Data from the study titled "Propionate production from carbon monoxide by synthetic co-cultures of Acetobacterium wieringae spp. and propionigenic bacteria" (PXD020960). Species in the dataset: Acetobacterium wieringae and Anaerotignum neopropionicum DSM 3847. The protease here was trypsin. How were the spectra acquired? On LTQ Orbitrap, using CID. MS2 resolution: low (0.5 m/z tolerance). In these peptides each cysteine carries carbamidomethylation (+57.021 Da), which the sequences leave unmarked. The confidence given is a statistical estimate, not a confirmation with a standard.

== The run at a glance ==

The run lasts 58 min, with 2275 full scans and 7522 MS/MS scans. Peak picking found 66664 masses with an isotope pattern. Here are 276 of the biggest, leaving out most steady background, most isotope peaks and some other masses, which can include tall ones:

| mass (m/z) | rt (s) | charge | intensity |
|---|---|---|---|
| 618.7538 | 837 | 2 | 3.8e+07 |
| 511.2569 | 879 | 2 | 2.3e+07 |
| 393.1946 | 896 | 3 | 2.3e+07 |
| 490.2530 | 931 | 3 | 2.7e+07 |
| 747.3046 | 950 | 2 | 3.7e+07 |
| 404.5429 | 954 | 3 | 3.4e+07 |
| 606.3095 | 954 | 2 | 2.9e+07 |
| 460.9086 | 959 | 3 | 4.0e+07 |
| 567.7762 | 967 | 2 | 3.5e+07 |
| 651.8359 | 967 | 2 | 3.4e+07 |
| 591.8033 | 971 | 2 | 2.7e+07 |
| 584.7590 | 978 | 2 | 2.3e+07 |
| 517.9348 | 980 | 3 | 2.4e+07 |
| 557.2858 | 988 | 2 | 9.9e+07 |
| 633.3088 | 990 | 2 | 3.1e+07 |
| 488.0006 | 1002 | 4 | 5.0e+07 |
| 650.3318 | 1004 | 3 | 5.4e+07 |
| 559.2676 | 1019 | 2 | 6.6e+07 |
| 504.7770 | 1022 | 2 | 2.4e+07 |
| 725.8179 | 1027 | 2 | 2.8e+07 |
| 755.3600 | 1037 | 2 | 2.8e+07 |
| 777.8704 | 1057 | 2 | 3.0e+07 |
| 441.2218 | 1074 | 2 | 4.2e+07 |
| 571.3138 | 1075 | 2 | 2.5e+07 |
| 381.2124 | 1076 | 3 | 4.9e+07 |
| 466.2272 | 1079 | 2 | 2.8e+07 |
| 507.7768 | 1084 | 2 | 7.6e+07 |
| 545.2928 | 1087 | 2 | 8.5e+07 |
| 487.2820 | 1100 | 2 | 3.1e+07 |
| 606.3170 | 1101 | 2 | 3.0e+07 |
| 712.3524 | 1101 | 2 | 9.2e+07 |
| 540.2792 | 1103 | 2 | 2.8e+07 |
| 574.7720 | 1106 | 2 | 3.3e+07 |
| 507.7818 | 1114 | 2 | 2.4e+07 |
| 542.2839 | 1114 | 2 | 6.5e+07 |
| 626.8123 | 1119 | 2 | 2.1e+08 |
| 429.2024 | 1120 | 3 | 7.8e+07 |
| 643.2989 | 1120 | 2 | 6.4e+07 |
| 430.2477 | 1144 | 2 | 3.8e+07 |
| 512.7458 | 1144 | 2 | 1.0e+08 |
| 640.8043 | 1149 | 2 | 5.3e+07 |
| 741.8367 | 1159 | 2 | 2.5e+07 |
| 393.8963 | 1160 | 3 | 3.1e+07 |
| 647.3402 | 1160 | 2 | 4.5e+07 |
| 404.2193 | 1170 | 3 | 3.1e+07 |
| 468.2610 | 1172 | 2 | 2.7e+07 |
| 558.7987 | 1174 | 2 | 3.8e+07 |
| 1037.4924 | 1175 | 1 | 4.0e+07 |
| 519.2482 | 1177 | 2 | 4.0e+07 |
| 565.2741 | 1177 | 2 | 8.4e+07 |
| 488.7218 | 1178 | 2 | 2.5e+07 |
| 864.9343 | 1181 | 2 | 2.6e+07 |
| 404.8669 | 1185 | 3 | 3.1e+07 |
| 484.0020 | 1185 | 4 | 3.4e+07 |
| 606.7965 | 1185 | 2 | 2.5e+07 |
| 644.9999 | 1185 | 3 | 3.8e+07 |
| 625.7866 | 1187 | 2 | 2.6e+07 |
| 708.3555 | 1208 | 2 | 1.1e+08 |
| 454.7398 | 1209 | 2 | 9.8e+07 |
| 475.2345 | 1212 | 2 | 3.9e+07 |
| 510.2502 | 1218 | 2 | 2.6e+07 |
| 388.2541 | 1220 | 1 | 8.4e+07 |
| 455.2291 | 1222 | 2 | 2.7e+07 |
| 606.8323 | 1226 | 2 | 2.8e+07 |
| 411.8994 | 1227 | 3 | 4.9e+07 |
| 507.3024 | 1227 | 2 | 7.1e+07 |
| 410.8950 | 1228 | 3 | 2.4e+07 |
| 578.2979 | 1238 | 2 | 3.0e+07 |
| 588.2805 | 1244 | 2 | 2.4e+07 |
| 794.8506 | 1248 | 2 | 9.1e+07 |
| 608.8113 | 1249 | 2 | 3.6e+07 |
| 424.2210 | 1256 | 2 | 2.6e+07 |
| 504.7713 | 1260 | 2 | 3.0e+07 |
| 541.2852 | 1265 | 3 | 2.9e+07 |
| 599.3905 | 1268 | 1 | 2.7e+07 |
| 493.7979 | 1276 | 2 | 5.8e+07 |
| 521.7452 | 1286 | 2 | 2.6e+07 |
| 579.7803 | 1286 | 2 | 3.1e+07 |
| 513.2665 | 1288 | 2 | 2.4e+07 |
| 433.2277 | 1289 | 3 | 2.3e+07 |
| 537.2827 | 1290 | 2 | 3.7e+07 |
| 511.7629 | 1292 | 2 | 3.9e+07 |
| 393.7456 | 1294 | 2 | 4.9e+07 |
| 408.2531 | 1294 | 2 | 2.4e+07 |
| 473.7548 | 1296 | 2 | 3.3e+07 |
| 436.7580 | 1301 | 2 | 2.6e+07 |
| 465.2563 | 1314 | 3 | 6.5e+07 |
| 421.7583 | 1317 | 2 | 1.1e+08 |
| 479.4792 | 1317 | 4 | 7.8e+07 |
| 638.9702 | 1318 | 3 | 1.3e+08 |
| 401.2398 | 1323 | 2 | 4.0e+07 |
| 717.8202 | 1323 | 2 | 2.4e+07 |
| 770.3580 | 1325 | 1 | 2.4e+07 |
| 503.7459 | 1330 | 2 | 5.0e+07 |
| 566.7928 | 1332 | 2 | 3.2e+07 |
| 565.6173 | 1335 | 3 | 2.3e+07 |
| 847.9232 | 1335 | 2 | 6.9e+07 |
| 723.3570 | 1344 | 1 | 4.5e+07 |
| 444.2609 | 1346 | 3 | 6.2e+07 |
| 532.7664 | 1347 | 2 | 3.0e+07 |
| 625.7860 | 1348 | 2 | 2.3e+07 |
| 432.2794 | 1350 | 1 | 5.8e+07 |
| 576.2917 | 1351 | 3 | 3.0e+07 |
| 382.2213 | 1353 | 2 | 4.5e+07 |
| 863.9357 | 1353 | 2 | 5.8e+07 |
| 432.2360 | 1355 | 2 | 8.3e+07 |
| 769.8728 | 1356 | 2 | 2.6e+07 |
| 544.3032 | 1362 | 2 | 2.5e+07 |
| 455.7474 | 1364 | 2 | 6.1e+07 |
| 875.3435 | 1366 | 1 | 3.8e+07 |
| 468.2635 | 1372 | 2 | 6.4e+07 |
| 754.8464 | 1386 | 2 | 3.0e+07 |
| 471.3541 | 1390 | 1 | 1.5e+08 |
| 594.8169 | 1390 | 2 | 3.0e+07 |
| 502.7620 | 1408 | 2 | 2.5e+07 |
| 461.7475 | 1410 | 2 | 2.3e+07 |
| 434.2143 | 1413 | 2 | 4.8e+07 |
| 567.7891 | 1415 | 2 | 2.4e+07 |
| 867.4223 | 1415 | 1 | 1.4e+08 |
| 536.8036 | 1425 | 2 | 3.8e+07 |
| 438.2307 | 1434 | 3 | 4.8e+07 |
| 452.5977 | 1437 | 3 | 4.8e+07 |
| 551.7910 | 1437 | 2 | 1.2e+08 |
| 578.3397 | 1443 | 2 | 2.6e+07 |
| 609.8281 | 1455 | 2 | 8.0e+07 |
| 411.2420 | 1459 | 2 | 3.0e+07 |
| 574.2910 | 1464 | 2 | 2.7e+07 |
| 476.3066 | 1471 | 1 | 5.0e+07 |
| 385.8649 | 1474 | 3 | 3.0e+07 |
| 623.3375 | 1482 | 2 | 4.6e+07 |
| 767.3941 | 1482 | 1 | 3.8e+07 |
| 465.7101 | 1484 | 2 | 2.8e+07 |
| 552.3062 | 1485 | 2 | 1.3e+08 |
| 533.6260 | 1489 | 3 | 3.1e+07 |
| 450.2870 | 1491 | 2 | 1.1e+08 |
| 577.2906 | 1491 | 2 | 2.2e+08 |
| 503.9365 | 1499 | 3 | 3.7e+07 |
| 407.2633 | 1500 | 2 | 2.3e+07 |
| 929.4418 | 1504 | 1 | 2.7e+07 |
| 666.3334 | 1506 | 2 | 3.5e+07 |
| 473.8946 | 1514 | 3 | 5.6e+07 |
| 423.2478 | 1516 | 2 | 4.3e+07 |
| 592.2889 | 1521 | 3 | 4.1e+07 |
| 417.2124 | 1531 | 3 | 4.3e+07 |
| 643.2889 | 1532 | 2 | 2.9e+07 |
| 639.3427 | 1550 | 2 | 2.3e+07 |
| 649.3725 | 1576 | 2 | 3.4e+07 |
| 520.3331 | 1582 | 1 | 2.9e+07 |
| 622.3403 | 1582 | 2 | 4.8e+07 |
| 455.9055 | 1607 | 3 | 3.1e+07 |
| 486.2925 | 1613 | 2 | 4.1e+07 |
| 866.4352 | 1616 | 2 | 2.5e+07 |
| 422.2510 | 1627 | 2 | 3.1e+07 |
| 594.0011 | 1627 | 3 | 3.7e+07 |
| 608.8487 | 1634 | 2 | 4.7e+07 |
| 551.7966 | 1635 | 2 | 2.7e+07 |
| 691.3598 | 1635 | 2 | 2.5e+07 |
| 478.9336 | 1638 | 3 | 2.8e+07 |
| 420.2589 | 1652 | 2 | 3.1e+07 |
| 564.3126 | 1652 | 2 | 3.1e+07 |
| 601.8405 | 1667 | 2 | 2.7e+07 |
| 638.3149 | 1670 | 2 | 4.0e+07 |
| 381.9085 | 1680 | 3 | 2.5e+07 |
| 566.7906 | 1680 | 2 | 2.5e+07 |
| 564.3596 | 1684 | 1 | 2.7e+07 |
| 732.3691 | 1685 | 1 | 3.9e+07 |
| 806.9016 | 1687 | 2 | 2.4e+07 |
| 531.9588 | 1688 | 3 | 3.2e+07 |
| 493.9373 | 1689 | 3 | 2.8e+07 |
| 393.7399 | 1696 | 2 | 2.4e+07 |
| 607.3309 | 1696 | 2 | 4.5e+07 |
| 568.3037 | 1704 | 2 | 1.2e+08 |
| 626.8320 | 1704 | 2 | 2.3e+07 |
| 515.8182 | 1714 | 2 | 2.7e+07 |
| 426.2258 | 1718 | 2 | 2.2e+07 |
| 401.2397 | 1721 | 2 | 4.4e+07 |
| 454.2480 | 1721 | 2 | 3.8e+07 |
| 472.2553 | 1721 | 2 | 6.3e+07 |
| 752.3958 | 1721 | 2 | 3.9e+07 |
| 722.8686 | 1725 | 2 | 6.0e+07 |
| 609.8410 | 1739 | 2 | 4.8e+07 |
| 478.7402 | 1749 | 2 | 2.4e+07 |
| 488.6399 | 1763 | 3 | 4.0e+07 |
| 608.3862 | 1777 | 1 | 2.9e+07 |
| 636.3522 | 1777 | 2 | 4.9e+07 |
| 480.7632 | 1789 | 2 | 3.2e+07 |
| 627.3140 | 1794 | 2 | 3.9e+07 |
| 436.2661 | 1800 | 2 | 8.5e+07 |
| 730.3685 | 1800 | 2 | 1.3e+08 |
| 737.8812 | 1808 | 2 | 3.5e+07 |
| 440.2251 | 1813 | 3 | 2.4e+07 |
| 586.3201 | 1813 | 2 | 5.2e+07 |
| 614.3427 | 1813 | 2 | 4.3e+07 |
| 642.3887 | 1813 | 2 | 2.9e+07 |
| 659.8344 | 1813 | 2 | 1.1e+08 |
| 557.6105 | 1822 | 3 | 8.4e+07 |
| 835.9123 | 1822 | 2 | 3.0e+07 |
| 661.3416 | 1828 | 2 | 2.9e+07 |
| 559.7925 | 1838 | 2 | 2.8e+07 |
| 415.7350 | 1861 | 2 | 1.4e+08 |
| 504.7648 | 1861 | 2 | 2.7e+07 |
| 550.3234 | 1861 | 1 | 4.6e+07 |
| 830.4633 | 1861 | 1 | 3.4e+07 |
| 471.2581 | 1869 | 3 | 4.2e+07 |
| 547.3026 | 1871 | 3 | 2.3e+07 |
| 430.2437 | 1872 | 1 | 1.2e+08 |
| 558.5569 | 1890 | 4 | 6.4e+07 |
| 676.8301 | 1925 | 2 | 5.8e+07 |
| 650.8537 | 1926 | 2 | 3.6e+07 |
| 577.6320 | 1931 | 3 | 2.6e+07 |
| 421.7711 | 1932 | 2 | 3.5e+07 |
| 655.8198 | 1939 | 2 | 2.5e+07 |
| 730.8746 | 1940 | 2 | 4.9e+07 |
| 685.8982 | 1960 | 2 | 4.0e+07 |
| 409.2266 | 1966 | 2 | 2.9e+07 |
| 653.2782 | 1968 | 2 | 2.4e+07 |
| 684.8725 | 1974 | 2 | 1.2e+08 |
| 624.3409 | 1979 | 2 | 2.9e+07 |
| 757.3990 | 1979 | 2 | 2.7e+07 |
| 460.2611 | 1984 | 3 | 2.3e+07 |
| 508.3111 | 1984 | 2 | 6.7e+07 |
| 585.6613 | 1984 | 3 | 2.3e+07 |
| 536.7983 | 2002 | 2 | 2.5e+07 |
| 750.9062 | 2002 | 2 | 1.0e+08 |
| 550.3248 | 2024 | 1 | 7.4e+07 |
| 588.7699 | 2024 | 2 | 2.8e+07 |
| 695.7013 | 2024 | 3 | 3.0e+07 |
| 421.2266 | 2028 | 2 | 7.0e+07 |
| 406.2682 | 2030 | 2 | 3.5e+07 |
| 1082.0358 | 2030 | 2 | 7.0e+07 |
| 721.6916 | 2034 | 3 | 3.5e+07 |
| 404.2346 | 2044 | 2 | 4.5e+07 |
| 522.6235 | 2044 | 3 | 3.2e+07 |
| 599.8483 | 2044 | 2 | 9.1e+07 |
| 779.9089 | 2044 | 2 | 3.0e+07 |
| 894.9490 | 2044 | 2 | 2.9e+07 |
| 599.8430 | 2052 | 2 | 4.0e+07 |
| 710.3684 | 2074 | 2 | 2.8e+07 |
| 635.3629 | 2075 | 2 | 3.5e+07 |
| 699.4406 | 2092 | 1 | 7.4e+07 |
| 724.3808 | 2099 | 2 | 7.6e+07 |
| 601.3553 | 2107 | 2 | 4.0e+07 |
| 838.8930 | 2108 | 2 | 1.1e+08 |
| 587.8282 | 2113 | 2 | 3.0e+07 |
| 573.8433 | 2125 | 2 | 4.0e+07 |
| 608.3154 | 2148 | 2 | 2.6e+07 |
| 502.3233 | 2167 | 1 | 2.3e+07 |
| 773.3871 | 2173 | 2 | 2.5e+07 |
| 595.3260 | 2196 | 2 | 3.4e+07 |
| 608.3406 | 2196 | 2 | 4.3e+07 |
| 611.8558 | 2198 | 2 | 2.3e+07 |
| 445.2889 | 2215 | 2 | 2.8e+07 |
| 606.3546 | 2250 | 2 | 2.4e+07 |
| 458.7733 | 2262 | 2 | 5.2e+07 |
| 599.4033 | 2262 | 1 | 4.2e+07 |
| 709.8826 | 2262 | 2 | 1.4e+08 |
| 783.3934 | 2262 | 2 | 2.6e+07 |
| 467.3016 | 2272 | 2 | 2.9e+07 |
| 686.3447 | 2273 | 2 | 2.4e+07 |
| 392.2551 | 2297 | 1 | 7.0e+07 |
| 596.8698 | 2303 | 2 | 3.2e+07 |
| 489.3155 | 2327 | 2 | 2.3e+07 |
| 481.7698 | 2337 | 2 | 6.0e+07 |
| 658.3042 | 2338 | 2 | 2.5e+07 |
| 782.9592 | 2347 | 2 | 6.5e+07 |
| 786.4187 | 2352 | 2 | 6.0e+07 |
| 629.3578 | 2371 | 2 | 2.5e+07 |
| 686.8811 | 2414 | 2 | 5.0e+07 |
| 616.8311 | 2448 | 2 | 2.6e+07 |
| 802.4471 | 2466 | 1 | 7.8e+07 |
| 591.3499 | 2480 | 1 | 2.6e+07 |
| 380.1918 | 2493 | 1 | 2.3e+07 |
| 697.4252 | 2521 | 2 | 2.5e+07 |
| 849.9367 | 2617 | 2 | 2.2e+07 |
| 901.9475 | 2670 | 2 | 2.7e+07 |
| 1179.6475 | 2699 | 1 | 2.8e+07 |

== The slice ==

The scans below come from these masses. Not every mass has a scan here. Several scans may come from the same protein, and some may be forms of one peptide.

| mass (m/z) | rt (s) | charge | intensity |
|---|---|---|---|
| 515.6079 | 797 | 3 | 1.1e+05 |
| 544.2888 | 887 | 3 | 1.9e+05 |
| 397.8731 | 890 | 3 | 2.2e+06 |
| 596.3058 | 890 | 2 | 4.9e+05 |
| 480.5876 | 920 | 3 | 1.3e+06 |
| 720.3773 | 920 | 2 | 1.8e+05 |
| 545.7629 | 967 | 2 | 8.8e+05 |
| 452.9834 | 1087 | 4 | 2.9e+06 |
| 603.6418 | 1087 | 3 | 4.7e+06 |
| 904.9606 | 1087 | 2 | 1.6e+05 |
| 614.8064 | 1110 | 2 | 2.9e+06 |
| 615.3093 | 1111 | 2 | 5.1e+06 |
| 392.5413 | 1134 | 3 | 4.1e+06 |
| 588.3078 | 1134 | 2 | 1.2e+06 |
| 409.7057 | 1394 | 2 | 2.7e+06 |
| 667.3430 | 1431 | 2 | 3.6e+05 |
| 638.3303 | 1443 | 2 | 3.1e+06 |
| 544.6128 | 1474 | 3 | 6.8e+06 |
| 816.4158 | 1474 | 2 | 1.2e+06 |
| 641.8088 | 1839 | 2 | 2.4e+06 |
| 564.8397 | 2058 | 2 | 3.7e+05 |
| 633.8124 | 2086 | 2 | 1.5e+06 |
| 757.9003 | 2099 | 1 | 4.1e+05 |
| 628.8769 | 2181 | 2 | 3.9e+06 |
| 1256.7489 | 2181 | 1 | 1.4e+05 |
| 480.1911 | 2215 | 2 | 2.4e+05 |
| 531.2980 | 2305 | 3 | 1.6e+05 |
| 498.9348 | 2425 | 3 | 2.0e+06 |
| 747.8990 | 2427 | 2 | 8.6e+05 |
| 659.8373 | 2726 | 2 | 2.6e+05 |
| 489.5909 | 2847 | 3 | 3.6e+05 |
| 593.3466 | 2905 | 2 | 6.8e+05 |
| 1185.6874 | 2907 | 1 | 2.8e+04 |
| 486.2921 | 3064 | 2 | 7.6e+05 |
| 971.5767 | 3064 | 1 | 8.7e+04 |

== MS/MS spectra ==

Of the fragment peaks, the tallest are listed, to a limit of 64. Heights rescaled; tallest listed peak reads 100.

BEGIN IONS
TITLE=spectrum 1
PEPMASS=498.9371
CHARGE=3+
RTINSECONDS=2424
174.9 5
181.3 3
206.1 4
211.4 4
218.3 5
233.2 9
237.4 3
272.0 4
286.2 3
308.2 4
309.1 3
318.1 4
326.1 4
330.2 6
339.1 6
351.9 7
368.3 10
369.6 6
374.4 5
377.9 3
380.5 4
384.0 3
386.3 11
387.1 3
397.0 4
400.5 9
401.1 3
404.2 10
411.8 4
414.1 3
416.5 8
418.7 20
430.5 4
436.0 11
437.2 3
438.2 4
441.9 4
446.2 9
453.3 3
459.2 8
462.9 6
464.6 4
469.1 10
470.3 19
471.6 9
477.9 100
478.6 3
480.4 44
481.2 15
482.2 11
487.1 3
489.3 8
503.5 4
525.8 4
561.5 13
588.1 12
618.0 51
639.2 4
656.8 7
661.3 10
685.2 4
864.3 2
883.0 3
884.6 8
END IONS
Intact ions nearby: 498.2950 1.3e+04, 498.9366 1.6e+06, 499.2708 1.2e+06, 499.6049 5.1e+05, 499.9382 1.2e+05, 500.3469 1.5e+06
Best hit: M(+15.99)ILDFIDKVGEAK - 0.98
Protein: ATP synthase subunit b (atpF_2, A0A1F2PGY2, Acetobacterium wieringae)
Fragment matches: a2 233.2 | y4-H2O 386.3 | y4-H2O M+1 387.1 | y4 404.2 | y8++ 430.5 | b4 489.3 | y10++ 561.5 | y11++ 618.0 | b7 864.3

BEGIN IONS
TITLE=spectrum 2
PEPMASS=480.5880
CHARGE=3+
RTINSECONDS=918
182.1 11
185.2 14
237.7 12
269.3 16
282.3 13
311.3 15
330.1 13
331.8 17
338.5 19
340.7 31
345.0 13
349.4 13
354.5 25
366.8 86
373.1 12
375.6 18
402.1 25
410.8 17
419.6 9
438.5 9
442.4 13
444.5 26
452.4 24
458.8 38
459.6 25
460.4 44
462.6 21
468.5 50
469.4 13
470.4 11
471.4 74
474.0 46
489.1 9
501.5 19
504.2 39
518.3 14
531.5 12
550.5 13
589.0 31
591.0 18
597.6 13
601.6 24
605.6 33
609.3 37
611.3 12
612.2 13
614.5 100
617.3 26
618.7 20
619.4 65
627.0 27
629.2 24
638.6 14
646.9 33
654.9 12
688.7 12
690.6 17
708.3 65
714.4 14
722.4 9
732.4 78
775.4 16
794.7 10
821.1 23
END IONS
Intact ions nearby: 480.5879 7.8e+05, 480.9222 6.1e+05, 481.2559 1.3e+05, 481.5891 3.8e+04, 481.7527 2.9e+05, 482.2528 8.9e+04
Best hit: LVSHATVIDNNEK - 0.99
Protein: NAD(+)/NADH kinase (LNN31_03920, A0ABY6HJI3, Acetobacterium wieringae)
Fragment matches: a2 185.2 | y6++ 366.8 | b9++ 468.5 | y4 504.2 | b6 609.3 | y11++ 614.5 | y5 619.4 | b7 708.3 | y6 732.4

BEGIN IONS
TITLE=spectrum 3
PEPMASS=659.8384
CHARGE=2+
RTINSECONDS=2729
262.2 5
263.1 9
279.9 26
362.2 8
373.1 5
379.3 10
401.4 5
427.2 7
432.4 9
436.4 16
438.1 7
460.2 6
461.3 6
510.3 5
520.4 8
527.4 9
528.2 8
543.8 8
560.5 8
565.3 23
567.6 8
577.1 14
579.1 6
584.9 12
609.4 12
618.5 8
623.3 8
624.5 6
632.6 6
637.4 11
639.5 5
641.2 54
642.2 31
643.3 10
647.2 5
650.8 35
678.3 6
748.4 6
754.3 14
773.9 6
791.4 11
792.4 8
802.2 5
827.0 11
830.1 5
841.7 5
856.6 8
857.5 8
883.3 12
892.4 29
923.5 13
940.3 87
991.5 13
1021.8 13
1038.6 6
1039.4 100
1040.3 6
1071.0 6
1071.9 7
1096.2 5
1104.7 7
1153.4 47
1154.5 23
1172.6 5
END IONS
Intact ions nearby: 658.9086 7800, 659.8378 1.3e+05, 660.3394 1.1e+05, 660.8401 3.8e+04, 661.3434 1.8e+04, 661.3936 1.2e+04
Best hit: VAGDALDNAIVNF - 0.99
Protein: Cell shape-determining protein MreB (mreB_1, A0A136WHK1, Anaerotignum neopropionicum)
Fragment matches: y2 279.9 | p-H2O++ 650.8 | b9 827.0 | b10 940.3 | b11 1039.4 | b11 M+1 1040.3 | b12 1153.4 | b12 M+1 1154.5

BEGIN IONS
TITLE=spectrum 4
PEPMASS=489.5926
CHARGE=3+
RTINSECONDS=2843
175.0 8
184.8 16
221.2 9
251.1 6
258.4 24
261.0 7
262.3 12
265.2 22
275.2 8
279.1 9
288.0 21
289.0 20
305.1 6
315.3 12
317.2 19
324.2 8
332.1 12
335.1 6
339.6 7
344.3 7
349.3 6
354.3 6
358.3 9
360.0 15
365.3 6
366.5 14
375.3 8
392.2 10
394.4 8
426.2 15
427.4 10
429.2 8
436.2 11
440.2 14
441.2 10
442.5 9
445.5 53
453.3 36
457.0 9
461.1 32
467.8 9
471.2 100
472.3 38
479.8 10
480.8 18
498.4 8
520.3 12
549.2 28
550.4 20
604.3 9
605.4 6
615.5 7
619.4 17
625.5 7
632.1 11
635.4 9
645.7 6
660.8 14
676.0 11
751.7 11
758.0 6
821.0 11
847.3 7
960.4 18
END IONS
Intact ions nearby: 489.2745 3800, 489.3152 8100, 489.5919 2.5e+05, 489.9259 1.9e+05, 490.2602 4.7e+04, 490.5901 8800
Best hit: not identified

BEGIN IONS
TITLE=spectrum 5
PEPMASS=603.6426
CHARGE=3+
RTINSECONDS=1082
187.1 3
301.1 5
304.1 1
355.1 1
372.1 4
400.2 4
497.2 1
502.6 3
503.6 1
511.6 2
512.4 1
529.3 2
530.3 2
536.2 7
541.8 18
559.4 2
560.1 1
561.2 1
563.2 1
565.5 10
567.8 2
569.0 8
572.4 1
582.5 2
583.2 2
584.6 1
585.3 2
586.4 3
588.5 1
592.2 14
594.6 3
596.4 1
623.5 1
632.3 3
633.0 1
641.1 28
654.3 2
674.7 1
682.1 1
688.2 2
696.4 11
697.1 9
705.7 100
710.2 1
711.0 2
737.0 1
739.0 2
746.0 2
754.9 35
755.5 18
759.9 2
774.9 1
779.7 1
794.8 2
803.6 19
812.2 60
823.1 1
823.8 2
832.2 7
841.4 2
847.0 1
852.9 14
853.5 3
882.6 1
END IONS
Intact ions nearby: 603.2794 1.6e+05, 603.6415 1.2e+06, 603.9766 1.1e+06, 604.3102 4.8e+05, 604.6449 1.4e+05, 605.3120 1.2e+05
Best hit: DANVEAQAQKHDIIEK - 0.99
Protein: ATP synthase subunit b (atpF_2, A0A1F2PGY2, Acetobacterium wieringae)
Fragment matches: b2 187.1 | b3 301.1 | y4 502.6 | y9++ or y14+++ 541.8 | y15+++ 565.5 | y11++ 641.1 | y12-H2O++ 696.4 | y12++ 705.7 | y13-H2O++ 746.0 | y13++ 754.9 | y14++ 812.2 | b15++ 832.2

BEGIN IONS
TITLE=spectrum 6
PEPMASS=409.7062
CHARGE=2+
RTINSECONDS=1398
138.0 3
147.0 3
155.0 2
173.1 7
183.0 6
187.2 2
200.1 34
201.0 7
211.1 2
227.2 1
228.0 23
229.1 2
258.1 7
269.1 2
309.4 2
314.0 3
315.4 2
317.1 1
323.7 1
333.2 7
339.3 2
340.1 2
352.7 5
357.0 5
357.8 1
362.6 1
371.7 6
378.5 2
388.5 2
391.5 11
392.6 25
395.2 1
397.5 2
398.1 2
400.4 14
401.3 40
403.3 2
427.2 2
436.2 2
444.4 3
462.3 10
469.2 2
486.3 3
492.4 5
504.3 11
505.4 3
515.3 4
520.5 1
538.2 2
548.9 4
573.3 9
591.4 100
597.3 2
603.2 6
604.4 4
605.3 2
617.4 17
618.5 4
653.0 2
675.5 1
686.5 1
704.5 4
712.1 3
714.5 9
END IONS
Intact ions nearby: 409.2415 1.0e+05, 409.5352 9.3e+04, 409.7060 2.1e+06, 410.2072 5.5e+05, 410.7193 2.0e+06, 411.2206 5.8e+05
Best hit: unassigned

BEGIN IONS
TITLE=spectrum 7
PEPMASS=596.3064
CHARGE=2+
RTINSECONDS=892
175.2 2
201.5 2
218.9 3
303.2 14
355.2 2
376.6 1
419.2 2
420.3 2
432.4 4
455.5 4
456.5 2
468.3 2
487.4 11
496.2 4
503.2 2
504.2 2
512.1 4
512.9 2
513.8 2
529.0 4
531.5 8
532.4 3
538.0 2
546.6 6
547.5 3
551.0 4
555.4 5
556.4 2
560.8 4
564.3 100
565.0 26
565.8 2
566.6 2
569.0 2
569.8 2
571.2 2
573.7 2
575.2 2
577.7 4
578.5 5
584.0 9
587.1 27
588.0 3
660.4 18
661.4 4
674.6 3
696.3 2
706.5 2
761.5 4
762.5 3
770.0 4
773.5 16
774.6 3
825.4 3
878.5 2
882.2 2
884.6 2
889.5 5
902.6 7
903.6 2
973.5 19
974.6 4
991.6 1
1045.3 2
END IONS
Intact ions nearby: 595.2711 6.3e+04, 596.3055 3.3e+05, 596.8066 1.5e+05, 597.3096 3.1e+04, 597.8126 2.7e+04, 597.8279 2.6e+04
Best hit: AM(+15.99)AEIEVEKR - 0.99
Protein: ATP synthase subunit b (atpF_2, A0A1F2PGY2, Acetobacterium wieringae)
Fragment matches: y1 175.2 | y2 303.2 | b4 419.2 | y3 432.4 | y8++ 487.4 | y4 531.5 | y9++ 560.8 | p-H2O++ 587.1 | y5 660.4 | y6 773.5 | y6 M+1 774.6 | b8 889.5 | y7 902.6 | y7 M+1 903.6 | y8 973.5 | y8 M+1 974.6

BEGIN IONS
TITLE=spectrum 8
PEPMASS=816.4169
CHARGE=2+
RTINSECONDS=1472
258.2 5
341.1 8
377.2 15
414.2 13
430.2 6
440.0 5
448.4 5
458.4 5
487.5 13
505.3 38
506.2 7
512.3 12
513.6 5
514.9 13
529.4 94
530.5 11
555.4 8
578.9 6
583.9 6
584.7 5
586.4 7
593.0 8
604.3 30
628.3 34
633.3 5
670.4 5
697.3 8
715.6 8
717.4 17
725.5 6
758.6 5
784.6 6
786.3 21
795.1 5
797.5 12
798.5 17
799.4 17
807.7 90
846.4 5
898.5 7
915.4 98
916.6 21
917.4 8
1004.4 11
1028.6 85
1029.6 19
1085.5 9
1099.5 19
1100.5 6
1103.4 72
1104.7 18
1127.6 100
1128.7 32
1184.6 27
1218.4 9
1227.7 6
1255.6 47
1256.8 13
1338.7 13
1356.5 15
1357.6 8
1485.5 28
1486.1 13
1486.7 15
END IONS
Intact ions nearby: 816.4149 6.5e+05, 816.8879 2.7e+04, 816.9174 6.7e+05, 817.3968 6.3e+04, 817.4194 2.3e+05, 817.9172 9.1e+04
Best hit: RQEDVSAEIVGATEK - 0.99
Protein: ATP synthase subunit b (atpF_2, A0A1F2PGY2, Acetobacterium wieringae)
Fragment matches: y2-H2O 258.2 | y3 377.2 | b3 414.2 | y4-H2O 430.2 | y4 448.4 | b8++ 458.4 | y5 505.3 | y5 M+1 506.2 | b4-NH3 512.3 | b9++ 514.9 | b4 529.4 | b4 M+1 530.5 | y6-H2O 586.4 | b11++ 593.0 | y6 604.3 | b5 628.3 | b6-H2O 697.3 | y7 717.4 | b7 786.3 | p-H2O++ 807.7 | y8 846.4 | b8-NH3 898.5 | b8 915.4 | b8 M+1 916.6 | y10 1004.4 | b9 1028.6 | b9 M+1 1029.6 | y11-H2O 1085.5 | a10 1099.5 | y11 1103.4 | b10 1127.6 | b10 M+1 1128.7 | b11 1184.6 | a12 1227.7 | b12 1255.6 | b12 M+1 1256.8 | b13-H2O 1338.7 | b13 1356.5 | b13 M+1 1357.6

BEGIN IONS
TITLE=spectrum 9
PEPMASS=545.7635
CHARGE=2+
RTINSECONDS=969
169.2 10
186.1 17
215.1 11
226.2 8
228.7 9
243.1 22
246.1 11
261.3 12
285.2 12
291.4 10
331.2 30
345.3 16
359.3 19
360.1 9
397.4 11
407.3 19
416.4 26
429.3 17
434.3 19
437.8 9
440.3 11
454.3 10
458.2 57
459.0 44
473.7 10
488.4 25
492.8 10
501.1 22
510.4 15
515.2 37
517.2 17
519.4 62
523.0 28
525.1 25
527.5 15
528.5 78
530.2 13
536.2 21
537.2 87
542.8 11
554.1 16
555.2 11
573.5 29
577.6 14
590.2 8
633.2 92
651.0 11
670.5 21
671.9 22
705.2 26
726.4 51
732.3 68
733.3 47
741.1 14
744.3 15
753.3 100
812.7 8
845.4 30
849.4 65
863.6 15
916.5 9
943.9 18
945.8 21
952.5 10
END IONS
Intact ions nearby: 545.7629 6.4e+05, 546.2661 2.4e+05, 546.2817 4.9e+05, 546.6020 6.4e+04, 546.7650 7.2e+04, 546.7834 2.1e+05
Best hit: unidentified

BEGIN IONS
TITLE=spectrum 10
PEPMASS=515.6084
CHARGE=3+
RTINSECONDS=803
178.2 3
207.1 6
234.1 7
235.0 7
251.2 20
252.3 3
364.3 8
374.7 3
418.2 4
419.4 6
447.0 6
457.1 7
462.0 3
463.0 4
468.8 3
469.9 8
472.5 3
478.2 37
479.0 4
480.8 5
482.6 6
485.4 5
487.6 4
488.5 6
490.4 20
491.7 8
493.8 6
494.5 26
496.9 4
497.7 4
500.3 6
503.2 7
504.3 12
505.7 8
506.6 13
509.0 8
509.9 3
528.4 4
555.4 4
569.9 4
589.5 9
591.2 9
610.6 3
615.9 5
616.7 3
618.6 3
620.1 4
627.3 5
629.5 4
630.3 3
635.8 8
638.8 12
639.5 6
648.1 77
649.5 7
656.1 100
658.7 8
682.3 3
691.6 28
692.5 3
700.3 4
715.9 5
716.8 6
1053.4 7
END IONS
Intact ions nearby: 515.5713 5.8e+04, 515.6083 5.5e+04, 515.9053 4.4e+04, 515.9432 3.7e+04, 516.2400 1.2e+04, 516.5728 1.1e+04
Best hit: LHIKTESM(+15.99)VASGQK - 0.99
Protein: Putative pyrophosphorylase ModD (modD, A0ABY6HEY8, Acetobacterium wieringae)
Fragment matches: b2 251.2 | b3 364.3 | y4 419.4 | y13+++ 478.2 | y5 490.4 | b9++ 528.4 | y6 589.5 | y11++ 591.2 | y12-H2O++ 638.8 | y12++ 648.1 | y10 1053.4

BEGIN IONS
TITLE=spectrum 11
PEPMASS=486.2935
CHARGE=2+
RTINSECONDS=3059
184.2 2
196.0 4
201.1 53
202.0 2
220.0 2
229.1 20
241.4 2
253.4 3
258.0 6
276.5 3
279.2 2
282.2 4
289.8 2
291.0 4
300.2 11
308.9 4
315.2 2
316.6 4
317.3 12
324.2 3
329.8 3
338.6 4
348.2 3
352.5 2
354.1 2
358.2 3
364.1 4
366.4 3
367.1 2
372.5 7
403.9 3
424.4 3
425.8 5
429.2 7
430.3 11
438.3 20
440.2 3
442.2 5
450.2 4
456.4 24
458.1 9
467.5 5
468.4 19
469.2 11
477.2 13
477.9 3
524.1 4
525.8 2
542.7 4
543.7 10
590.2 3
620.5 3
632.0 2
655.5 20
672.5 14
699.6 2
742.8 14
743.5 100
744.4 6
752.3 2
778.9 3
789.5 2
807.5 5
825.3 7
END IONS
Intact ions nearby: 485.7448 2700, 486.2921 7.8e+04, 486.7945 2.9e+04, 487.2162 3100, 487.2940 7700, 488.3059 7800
Best hit: DIAELLGLK - 0.99
Protein: NlpC/P60 domain-containing protein (CLNEO_07410, A0A136WG84, Anaerotignum neopropionicum)
Fragment matches: a2 201.1 | b2 229.1 | b3-H2O 282.2 | b3 300.2 | y3 317.3 | b4 429.2 | y4 430.3 | p-H2O++ 477.2 | b6 or y6-NH3 655.5 | y6 672.5 | y7 743.5 | y7 M+1 744.4 | b8-H2O 807.5

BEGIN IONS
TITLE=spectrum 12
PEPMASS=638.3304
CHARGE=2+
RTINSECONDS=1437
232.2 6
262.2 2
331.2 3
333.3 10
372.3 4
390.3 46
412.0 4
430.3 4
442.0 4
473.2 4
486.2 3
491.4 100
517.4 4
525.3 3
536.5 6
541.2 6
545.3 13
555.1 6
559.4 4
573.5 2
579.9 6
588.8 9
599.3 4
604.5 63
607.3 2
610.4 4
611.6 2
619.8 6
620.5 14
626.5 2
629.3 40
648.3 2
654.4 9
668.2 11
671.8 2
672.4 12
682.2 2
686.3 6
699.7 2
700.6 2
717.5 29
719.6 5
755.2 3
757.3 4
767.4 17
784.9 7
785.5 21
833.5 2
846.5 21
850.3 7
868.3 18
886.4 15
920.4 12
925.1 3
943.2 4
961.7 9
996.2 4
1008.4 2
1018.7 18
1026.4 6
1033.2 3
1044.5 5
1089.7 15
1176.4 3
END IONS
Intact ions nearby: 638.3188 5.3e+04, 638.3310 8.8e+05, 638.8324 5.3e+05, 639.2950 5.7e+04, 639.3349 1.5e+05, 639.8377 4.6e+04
Best hit: VSAGDELITGTGR - 0.99
Protein: Putative pyrophosphorylase ModD (modD, A0ABY6HEY8, Acetobacterium wieringae)
Fragment matches: y2 232.2 | y3 333.3 | y4-H2O 372.3 | y4 390.3 | b5 430.3 | y5 491.4 | y11++ 545.3 | b6 559.4 | y12++ 588.8 | y6 604.5 | p-H2O++ 629.3 | b7-H2O 654.4 | b7 672.4 | y7 717.5 | b8-H2O 767.4 | b8 785.5 | y8 846.5 | y9 961.7 | y10 1018.7 | y11 1089.7

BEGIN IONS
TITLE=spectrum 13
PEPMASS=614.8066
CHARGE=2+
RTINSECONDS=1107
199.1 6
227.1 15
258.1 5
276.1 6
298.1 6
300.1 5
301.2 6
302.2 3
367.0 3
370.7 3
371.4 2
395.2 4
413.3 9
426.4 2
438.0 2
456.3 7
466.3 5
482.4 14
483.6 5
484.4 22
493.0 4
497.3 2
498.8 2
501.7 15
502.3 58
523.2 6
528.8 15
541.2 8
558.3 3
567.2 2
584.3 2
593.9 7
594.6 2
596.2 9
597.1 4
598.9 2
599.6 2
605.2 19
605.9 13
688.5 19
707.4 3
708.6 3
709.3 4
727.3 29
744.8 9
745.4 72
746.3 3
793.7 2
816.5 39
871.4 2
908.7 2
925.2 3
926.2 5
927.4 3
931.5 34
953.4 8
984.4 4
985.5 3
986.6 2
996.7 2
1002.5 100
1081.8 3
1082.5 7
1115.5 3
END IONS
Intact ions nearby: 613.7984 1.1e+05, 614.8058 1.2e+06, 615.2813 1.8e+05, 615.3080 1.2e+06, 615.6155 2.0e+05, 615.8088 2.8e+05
Best hit: LLADAGADPEEK - 0.99
Protein: Carbon-nitrogen family hydrolase (LNN31_16235, A0ABY6HCU4, Acetobacterium wieringae)
Fragment matches: b2 227.1 | y2-H2O 258.1 | y2 276.1 | b4-H2O 395.2 | b4 413.3 | a5 456.3 | b5 484.4 | y10++ 501.7 | y4 502.3 | b6 541.2 | y11++ 558.3 | p-H2O++ 605.9 | y6 688.5 | b8-H2O 709.3 | b8 or y7-H2O 727.3 | y7 745.4 | y7 M+1 746.3 | y8 816.5 | y9 931.5 | b10 953.4 | y10-H2O 984.4 | y10 1002.5 | b11 1082.5 | y11 1115.5

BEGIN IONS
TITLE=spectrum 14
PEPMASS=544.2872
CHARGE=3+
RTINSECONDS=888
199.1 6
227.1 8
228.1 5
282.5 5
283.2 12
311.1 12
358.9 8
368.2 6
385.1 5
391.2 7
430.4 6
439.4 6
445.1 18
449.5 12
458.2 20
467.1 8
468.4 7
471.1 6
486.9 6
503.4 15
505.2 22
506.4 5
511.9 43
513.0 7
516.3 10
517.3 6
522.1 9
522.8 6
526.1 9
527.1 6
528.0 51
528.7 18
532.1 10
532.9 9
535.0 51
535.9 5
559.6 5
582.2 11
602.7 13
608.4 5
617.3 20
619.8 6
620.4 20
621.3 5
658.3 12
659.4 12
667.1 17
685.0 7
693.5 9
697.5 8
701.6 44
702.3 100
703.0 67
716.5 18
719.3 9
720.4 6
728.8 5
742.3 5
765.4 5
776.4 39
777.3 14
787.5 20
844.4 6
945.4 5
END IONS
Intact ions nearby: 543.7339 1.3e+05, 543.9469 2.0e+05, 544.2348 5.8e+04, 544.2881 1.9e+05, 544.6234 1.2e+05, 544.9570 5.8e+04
Best hit: KTNSSVVQQDNAAIR - 0.98
Protein: Large ribosomal subunit protein uL30 (rpmD, A0A136WCT8, Anaerotignum neopropionicum)
Fragment matches: b7++ 358.9 | y4 430.4 | y8-H2O++ 449.5 | y8++ 458.2 | b9++ 486.9 | b6 617.3 | y6 659.4 | y13++ 701.6 | b7 716.5 | y7 787.5 | b8 844.4

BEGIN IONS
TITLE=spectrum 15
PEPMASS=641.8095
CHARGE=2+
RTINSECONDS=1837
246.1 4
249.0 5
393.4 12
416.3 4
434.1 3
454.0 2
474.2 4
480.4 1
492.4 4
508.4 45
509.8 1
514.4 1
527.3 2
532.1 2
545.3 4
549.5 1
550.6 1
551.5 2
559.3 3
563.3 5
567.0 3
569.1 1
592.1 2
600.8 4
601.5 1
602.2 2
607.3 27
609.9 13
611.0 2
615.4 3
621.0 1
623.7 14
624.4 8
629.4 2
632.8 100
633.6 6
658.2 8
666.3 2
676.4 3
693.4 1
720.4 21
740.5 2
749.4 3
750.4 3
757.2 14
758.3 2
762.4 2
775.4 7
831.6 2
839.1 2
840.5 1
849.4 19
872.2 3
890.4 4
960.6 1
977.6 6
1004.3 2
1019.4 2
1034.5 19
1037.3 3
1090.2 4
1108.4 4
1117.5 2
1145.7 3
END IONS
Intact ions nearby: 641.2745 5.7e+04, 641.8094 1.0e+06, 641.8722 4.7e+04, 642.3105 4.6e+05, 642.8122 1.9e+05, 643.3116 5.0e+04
Best hit: M(+15.99)TGQELVDFAR - 0.99
Protein: NlpC/P60 domain-containing protein (CLNEO_07410, A0A136WG84, Anaerotignum neopropionicum)
Fragment matches: y2 246.1 | b2 249.0 | y3 393.4 | b4 434.1 | y4 508.4 | b5-H2O 545.3 | b5 563.3 | y5 607.3 | p-H2O++ 632.8 | b6-H2O 658.2 | b6 676.4 | y6 720.4 | b7-H2O 757.2 | b7 775.4 | y7 849.4 | b8-H2O 872.2 | b8 890.4 | y8 977.6 | b9-H2O 1019.4 | y9 1034.5 | b9 1037.3 | b10 1108.4

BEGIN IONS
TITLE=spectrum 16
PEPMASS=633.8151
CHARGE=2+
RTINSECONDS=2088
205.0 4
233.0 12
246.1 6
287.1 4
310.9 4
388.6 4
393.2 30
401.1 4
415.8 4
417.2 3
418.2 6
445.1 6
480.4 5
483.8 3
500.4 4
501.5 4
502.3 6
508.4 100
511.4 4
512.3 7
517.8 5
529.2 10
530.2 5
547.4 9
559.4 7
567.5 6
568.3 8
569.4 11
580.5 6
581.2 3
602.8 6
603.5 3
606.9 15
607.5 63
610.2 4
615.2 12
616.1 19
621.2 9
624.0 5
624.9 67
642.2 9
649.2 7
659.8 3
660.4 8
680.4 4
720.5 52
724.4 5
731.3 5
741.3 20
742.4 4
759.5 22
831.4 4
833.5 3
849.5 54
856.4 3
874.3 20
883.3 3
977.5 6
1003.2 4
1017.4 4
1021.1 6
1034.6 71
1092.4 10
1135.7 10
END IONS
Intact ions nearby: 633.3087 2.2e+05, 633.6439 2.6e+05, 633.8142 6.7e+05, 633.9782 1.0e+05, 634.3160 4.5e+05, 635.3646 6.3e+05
Relative to scan 15, this peptide measures about 15.99 Da lighter. Recurring here: scan 15's y2, y3, y4, y5, y6, y7, y8 and y9. Shifted by that mass: that scan's b2 to 233.0, b4 to 418.2, b5 to 547.4, b6 to 660.4, b7 to 759.5.
Best hit: MTGQELVDFAR - 0.99
Protein: NlpC/P60 domain-containing protein (CLNEO_07410, A0A136WG84, Anaerotignum neopropionicum)
Fragment matches: b2 233.0 | y2 246.1 | y3 393.2 | b4-NH3 401.1 | b4 418.2 | y4 508.4 | y9++ 517.8 | b5-H2O 529.2 | b5 547.4 | y5 607.5 | p-H2O++ 624.9 | b6-H2O 642.2 | b6 660.4 | y6 720.5 | b7-H2O 741.3 | b7 759.5 | y7 849.5 | b8-H2O 856.4 | b8 874.3 | y8 977.5 | y9 1034.6 | b10 1092.4 | y10 1135.7

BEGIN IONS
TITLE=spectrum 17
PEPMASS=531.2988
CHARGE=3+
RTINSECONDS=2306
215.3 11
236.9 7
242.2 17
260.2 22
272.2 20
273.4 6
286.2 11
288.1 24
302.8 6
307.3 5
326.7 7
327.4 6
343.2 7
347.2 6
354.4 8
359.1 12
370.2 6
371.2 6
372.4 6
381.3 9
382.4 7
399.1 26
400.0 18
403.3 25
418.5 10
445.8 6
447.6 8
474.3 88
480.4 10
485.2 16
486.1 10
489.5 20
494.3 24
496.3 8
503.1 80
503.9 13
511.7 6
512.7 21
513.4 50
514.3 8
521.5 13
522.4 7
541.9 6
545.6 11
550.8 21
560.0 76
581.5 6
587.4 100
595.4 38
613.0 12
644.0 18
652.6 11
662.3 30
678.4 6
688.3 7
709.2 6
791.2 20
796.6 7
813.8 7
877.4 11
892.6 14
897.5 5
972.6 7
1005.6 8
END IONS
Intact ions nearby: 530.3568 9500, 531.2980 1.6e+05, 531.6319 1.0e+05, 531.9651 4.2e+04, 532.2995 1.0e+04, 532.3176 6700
Best hit: LKQEYETLLADIR - 0.99
Protein: ATP synthase subunit b (atpF_2, A0A1F2PGY2, Acetobacterium wieringae)
Fragment matches: b2 242.2 | y2 288.1 | b3 370.2 | y3 403.3 | y4 474.3 | b8++ 503.1 | b9-H2O++ 550.8 | b9++ 560.0 | y5 587.4 | b10++ 595.4 | b11-H2O++ 644.0 | b5 662.3 | b7 892.6 | b8 1005.6

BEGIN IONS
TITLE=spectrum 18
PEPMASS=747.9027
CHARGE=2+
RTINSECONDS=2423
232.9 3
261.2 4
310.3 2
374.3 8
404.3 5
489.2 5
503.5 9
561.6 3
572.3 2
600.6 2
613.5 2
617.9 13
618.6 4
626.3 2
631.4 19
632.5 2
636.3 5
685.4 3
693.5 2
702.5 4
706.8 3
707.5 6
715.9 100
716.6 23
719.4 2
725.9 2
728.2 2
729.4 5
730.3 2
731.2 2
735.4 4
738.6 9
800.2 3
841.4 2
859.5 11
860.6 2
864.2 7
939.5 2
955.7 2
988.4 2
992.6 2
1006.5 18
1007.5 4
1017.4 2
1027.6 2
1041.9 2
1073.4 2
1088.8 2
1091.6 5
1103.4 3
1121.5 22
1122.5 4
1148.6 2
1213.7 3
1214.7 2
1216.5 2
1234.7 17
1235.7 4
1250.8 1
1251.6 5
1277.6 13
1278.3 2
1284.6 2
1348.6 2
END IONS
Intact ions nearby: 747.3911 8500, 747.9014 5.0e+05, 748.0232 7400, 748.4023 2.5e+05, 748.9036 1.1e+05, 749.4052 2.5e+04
Same neutral mass as scan 1, at another charge and at about the same time. Recurring here: that scan's b4, b7, y4 and y11++.
Best hit: M(+15.99)ILDFIDKVGEAK - 0.99
Protein: ATP synthase subunit b (atpF_2, A0A1F2PGY2, Acetobacterium wieringae)
Fragment matches: b2 261.2 | b3 374.3 | y4 404.3 | b4 489.2 | y5 or y9++ 503.5 | y6-H2O 613.5 | y11++ 617.9 | y6 631.4 | y6 M+1 632.5 | b5 636.3 | y7-NH3 729.4 | y7-NH3 M+1 730.3 | p-H2O++ 738.6 | y8 859.5 | y8 M+1 860.6 | b7 864.2 | b8 992.6 | y9 1006.5 | y9 M+1 1007.5 | b9 1091.6 | y10 1121.5 | y10 M+1 1122.5 | b10 1148.6 | y11 1234.7 | y11 M+1 1235.7 | b11 1277.6 | b12 1348.6

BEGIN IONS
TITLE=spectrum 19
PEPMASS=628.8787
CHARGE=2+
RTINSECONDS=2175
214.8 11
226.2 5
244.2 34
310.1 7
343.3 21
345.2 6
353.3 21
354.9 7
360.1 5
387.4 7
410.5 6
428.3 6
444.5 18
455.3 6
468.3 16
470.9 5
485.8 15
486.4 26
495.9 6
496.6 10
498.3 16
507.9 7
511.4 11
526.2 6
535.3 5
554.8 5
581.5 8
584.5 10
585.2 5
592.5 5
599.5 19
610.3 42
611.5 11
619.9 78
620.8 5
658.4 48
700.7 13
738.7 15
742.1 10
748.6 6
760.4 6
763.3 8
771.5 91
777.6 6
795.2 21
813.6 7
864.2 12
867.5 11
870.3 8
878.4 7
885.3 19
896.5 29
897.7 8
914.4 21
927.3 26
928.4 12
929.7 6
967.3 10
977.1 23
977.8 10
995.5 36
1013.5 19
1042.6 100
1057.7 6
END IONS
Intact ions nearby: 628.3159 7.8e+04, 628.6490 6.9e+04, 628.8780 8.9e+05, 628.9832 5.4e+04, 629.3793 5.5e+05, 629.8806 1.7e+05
Best hit: LTDGVLTITVPK - 0.99
Protein: Hsp20/alpha crystallin family protein (LNN31_06690, A0ABY6HIH9, Acetobacterium wieringae)
Fragment matches: y2-H2O 226.2 | y2 244.2 | y3 343.3 | b4 387.4 | y4 444.5 | b5-H2O 468.3 | b5 486.4 | b6 599.5 | p-H2O++ 619.9 | y6 658.4 | y7 771.5 | b8 813.6 | b9-H2O 896.5 | b9-H2O M+1 897.7 | b9 914.4 | b10-H2O 995.5 | b10 1013.5 | y10 1042.6

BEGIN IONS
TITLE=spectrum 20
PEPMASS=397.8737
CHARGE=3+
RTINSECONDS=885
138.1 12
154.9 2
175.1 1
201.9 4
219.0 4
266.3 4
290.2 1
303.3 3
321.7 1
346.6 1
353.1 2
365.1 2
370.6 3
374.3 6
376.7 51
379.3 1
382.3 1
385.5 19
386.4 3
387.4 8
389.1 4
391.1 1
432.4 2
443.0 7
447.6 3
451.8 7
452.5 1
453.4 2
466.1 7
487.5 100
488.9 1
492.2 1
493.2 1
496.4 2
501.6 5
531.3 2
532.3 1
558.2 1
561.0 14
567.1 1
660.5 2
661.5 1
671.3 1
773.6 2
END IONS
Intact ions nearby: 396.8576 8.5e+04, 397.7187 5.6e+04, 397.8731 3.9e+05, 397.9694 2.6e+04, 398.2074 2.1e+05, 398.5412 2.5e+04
Same neutral mass as scan 7, in a different charge state and at about the same time. The peaks in common include scan 7's y2, y4, y8++ and y9++.
Best hit: AM(+15.99)AEIEVEKR - 0.99
Protein: ATP synthase subunit b (atpF_2, A0A1F2PGY2, Acetobacterium wieringae)
Fragment matches: b2 219.0 | y4++ 266.3 | y2 303.3 | y6++ 387.4 | y7-H2O++ 443.0 | y7++ 451.8 | y8++ 487.5 | y4 531.3 | y9++ 561.0

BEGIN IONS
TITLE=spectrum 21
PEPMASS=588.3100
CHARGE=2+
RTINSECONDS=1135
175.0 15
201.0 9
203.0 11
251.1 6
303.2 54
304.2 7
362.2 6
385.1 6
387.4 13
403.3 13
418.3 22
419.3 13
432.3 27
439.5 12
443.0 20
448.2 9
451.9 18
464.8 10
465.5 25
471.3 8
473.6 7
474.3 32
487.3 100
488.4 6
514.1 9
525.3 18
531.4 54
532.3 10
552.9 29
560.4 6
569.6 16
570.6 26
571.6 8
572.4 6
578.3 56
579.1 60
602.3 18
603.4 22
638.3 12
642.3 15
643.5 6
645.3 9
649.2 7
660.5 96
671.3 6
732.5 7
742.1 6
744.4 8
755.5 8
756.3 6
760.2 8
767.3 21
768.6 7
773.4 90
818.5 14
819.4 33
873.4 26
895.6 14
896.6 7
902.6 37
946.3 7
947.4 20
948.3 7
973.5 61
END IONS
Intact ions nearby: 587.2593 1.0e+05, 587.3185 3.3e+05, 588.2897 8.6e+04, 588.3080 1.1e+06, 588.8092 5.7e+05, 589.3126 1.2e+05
Relative to scan 7, this peptide measures about 15.99 Da lighter. Shared peaks include that scan's y2, y3, y4, y5, y6, y7, y8 and y8++. Shifted by that mass, divided by the ion's charge: scan 7's b4 to 403.3, b8 to 873.4, y9++ to 552.9.
Best hit: AMAEIEVEKR - 0.99
Protein: ATP synthase subunit b (atpF_2, A0A1F2PGY2, Acetobacterium wieringae)
Fragment matches: y1 or a2 175.0 | b2 203.0 | y2 303.2 | b4-H2O 385.1 | y6++ 387.4 | b4 403.3 | y3 432.3 | y7++ 451.9 | y8++ 487.3 | y4 531.4 | y4 M+1 532.3 | y9++ 552.9 | p-H2O++ 579.1 | y5-H2O 642.3 | b6 645.3 | y5 660.5 | b7 744.4 | y6-H2O 755.5 | y6 773.4 | b8 873.4 | y7 902.6 | y8 973.5

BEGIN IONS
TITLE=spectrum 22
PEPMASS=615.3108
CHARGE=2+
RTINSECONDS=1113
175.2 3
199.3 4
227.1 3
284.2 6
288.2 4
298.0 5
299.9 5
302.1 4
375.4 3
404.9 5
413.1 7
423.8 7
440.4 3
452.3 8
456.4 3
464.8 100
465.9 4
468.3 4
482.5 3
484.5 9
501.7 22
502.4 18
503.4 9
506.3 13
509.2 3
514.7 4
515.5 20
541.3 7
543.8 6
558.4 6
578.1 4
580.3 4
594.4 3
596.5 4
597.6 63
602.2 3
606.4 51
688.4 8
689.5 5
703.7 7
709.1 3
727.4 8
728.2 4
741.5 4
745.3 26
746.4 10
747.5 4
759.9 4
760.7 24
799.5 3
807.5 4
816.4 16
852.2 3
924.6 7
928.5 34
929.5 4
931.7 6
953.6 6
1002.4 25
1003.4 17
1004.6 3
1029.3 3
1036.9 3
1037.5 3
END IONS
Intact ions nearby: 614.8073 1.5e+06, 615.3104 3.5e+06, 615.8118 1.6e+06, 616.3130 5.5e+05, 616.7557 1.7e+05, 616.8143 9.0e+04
Best hit: LLADAGADPEEK as its M+1 isotope - 0.99
Protein: Carbon-nitrogen family hydrolase (LNN31_16235, A0ABY6HCU4, Acetobacterium wieringae)
Fragment matches: a2 199.3 | b2 227.1 | b5 484.5 | y10++ 501.7 | b6 541.3 | b7-H2O 594.4 | y6 688.4 | y6 M+1 689.5 | y7 745.3 | y7 M+1 746.4 | y8 816.4 | y10 1002.4 | y10 M+1 1003.4

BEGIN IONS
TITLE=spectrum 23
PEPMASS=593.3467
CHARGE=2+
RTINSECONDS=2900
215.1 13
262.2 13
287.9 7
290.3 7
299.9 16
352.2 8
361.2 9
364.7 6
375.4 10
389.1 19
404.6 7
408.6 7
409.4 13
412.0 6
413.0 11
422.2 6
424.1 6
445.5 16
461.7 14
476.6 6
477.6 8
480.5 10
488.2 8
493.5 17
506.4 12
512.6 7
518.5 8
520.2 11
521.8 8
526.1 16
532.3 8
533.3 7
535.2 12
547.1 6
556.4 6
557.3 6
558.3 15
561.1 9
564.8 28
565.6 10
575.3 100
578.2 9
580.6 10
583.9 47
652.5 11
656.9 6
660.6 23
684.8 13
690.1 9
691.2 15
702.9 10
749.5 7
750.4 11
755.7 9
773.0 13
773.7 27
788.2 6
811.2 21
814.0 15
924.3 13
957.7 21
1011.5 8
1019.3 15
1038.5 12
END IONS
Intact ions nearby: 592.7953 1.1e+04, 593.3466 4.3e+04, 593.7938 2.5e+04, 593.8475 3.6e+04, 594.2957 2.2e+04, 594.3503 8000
Best hit: DIALIDAVISR - 0.99
Protein: NAD(+)/NADH kinase (LNN31_03920, A0ABY6HJI3, Acetobacterium wieringae)
Fragment matches: y2 262.2 | b3 299.9 | b4 413.0 | b5 526.1 | p-H2O++ 583.9 | b8 811.2 | b9 924.3 | b10 1011.5

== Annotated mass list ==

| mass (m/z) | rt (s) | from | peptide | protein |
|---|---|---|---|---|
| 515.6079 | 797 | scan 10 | LHIKTESM(+15.99)VASGQK | modD |
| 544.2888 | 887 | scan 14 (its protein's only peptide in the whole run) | KTNSSVVQQDNAAIR | rpmD (rests on one peptide) |
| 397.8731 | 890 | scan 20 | AM(+15.99)AEIEVEKR | ATP synthase subunit b (A0A1F2PGY2) |
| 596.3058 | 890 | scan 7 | AM(+15.99)AEIEVEKR | ATP synthase subunit b (A0A1F2PGY2) |
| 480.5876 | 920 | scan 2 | LVSHATVIDNNEK | NAD(+)/NADH kinase (A0ABY6HJI3) |
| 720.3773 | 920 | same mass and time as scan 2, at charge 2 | LVSHATVIDNNEK | NAD(+)/NADH kinase (A0ABY6HJI3) |
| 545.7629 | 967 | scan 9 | unknown | - |
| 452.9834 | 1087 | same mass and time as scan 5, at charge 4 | DANVEAQAQKHDIIEK | ATP synthase subunit b (A0A1F2PGY2) |
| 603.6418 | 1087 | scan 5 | DANVEAQAQKHDIIEK | ATP synthase subunit b (A0A1F2PGY2) |
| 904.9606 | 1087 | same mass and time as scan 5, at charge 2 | DANVEAQAQKHDIIEK | ATP synthase subunit b (A0A1F2PGY2) |
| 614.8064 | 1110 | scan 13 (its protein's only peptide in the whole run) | LLADAGADPEEK | Carbon-nitrogen family hydrolase (A0ABY6HCU4) (rests on one peptide) |
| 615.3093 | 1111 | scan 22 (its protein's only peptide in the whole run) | LLADAGADPEEK as its M+1 isotope | Carbon-nitrogen family hydrolase (A0ABY6HCU4) (rests on one peptide) |
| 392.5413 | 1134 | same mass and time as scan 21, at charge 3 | AMAEIEVEKR | ATP synthase subunit b (A0A1F2PGY2) |
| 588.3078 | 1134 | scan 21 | AMAEIEVEKR | ATP synthase subunit b (A0A1F2PGY2) |
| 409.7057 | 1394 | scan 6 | unknown | - |
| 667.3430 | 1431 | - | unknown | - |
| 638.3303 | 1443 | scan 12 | VSAGDELITGTGR | modD |
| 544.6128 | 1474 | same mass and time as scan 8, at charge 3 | RQEDVSAEIVGATEK | ATP synthase subunit b (A0A1F2PGY2) |
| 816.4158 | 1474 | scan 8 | RQEDVSAEIVGATEK | ATP synthase subunit b (A0A1F2PGY2) |
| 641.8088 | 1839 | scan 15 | M(+15.99)TGQELVDFAR | NlpC/P60 domain-containing protein (A0A136WG84) |
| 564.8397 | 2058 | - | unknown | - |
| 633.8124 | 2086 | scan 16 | MTGQELVDFAR | NlpC/P60 domain-containing protein (A0A136WG84) |
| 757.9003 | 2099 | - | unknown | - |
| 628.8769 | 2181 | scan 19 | LTDGVLTITVPK | Hsp20/alpha crystallin family protein (A0ABY6HIH9) |
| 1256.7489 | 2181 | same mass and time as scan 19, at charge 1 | LTDGVLTITVPK | Hsp20/alpha crystallin family protein (A0ABY6HIH9) |
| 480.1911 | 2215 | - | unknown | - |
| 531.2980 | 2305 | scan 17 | LKQEYETLLADIR | ATP synthase subunit b (A0A1F2PGY2) |
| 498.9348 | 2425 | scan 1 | M(+15.99)ILDFIDKVGEAK | ATP synthase subunit b (A0A1F2PGY2) |
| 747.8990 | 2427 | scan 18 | M(+15.99)ILDFIDKVGEAK | ATP synthase subunit b (A0A1F2PGY2) |
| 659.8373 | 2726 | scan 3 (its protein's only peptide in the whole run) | VAGDALDNAIVNF | Cell shape-determining protein MreB (A0A136WHK1) (rests on one peptide) |
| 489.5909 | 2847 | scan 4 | unknown | - |
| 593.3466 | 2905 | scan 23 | DIALIDAVISR | NAD(+)/NADH kinase (A0ABY6HJI3) |
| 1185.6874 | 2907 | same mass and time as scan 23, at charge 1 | DIALIDAVISR | NAD(+)/NADH kinase (A0ABY6HJI3) |
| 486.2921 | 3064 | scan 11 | DIAELLGLK | NlpC/P60 domain-containing protein (A0A136WG84) |
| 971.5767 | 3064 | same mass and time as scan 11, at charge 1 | DIAELLGLK | NlpC/P60 domain-containing protein (A0A136WG84) |

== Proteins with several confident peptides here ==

- Scans 1, 5, 7, 8, 17, 18, 20 and 21: 5 peptides of ATP synthase subunit b (atpF_2, A0A1F2PGY2, Acetobacterium wieringae). These scans cover residues 44-58, 65-77, 86-101, 113-122 and 156-168 of its 168 residues.
- Scans 2 and 23: 2 peptides of NAD(+)/NADH kinase (LNN31_03920, A0ABY6HJI3, Acetobacterium wieringae). These scans cover residues 19-31 and 181-191 of its 331 residues.
- Scans 10 and 12: 2 peptides of Putative pyrophosphorylase ModD (modD, A0ABY6HEY8, Acetobacterium wieringae). These scans cover residues 59-85 of its 280 residues.
- Scans 11, 15 and 16: 2 peptides of NlpC/P60 domain-containing protein (CLNEO_07410, A0A136WG84, Anaerotignum neopropionicum). These scans cover residues 1-11 and 185-193 of its 206 residues.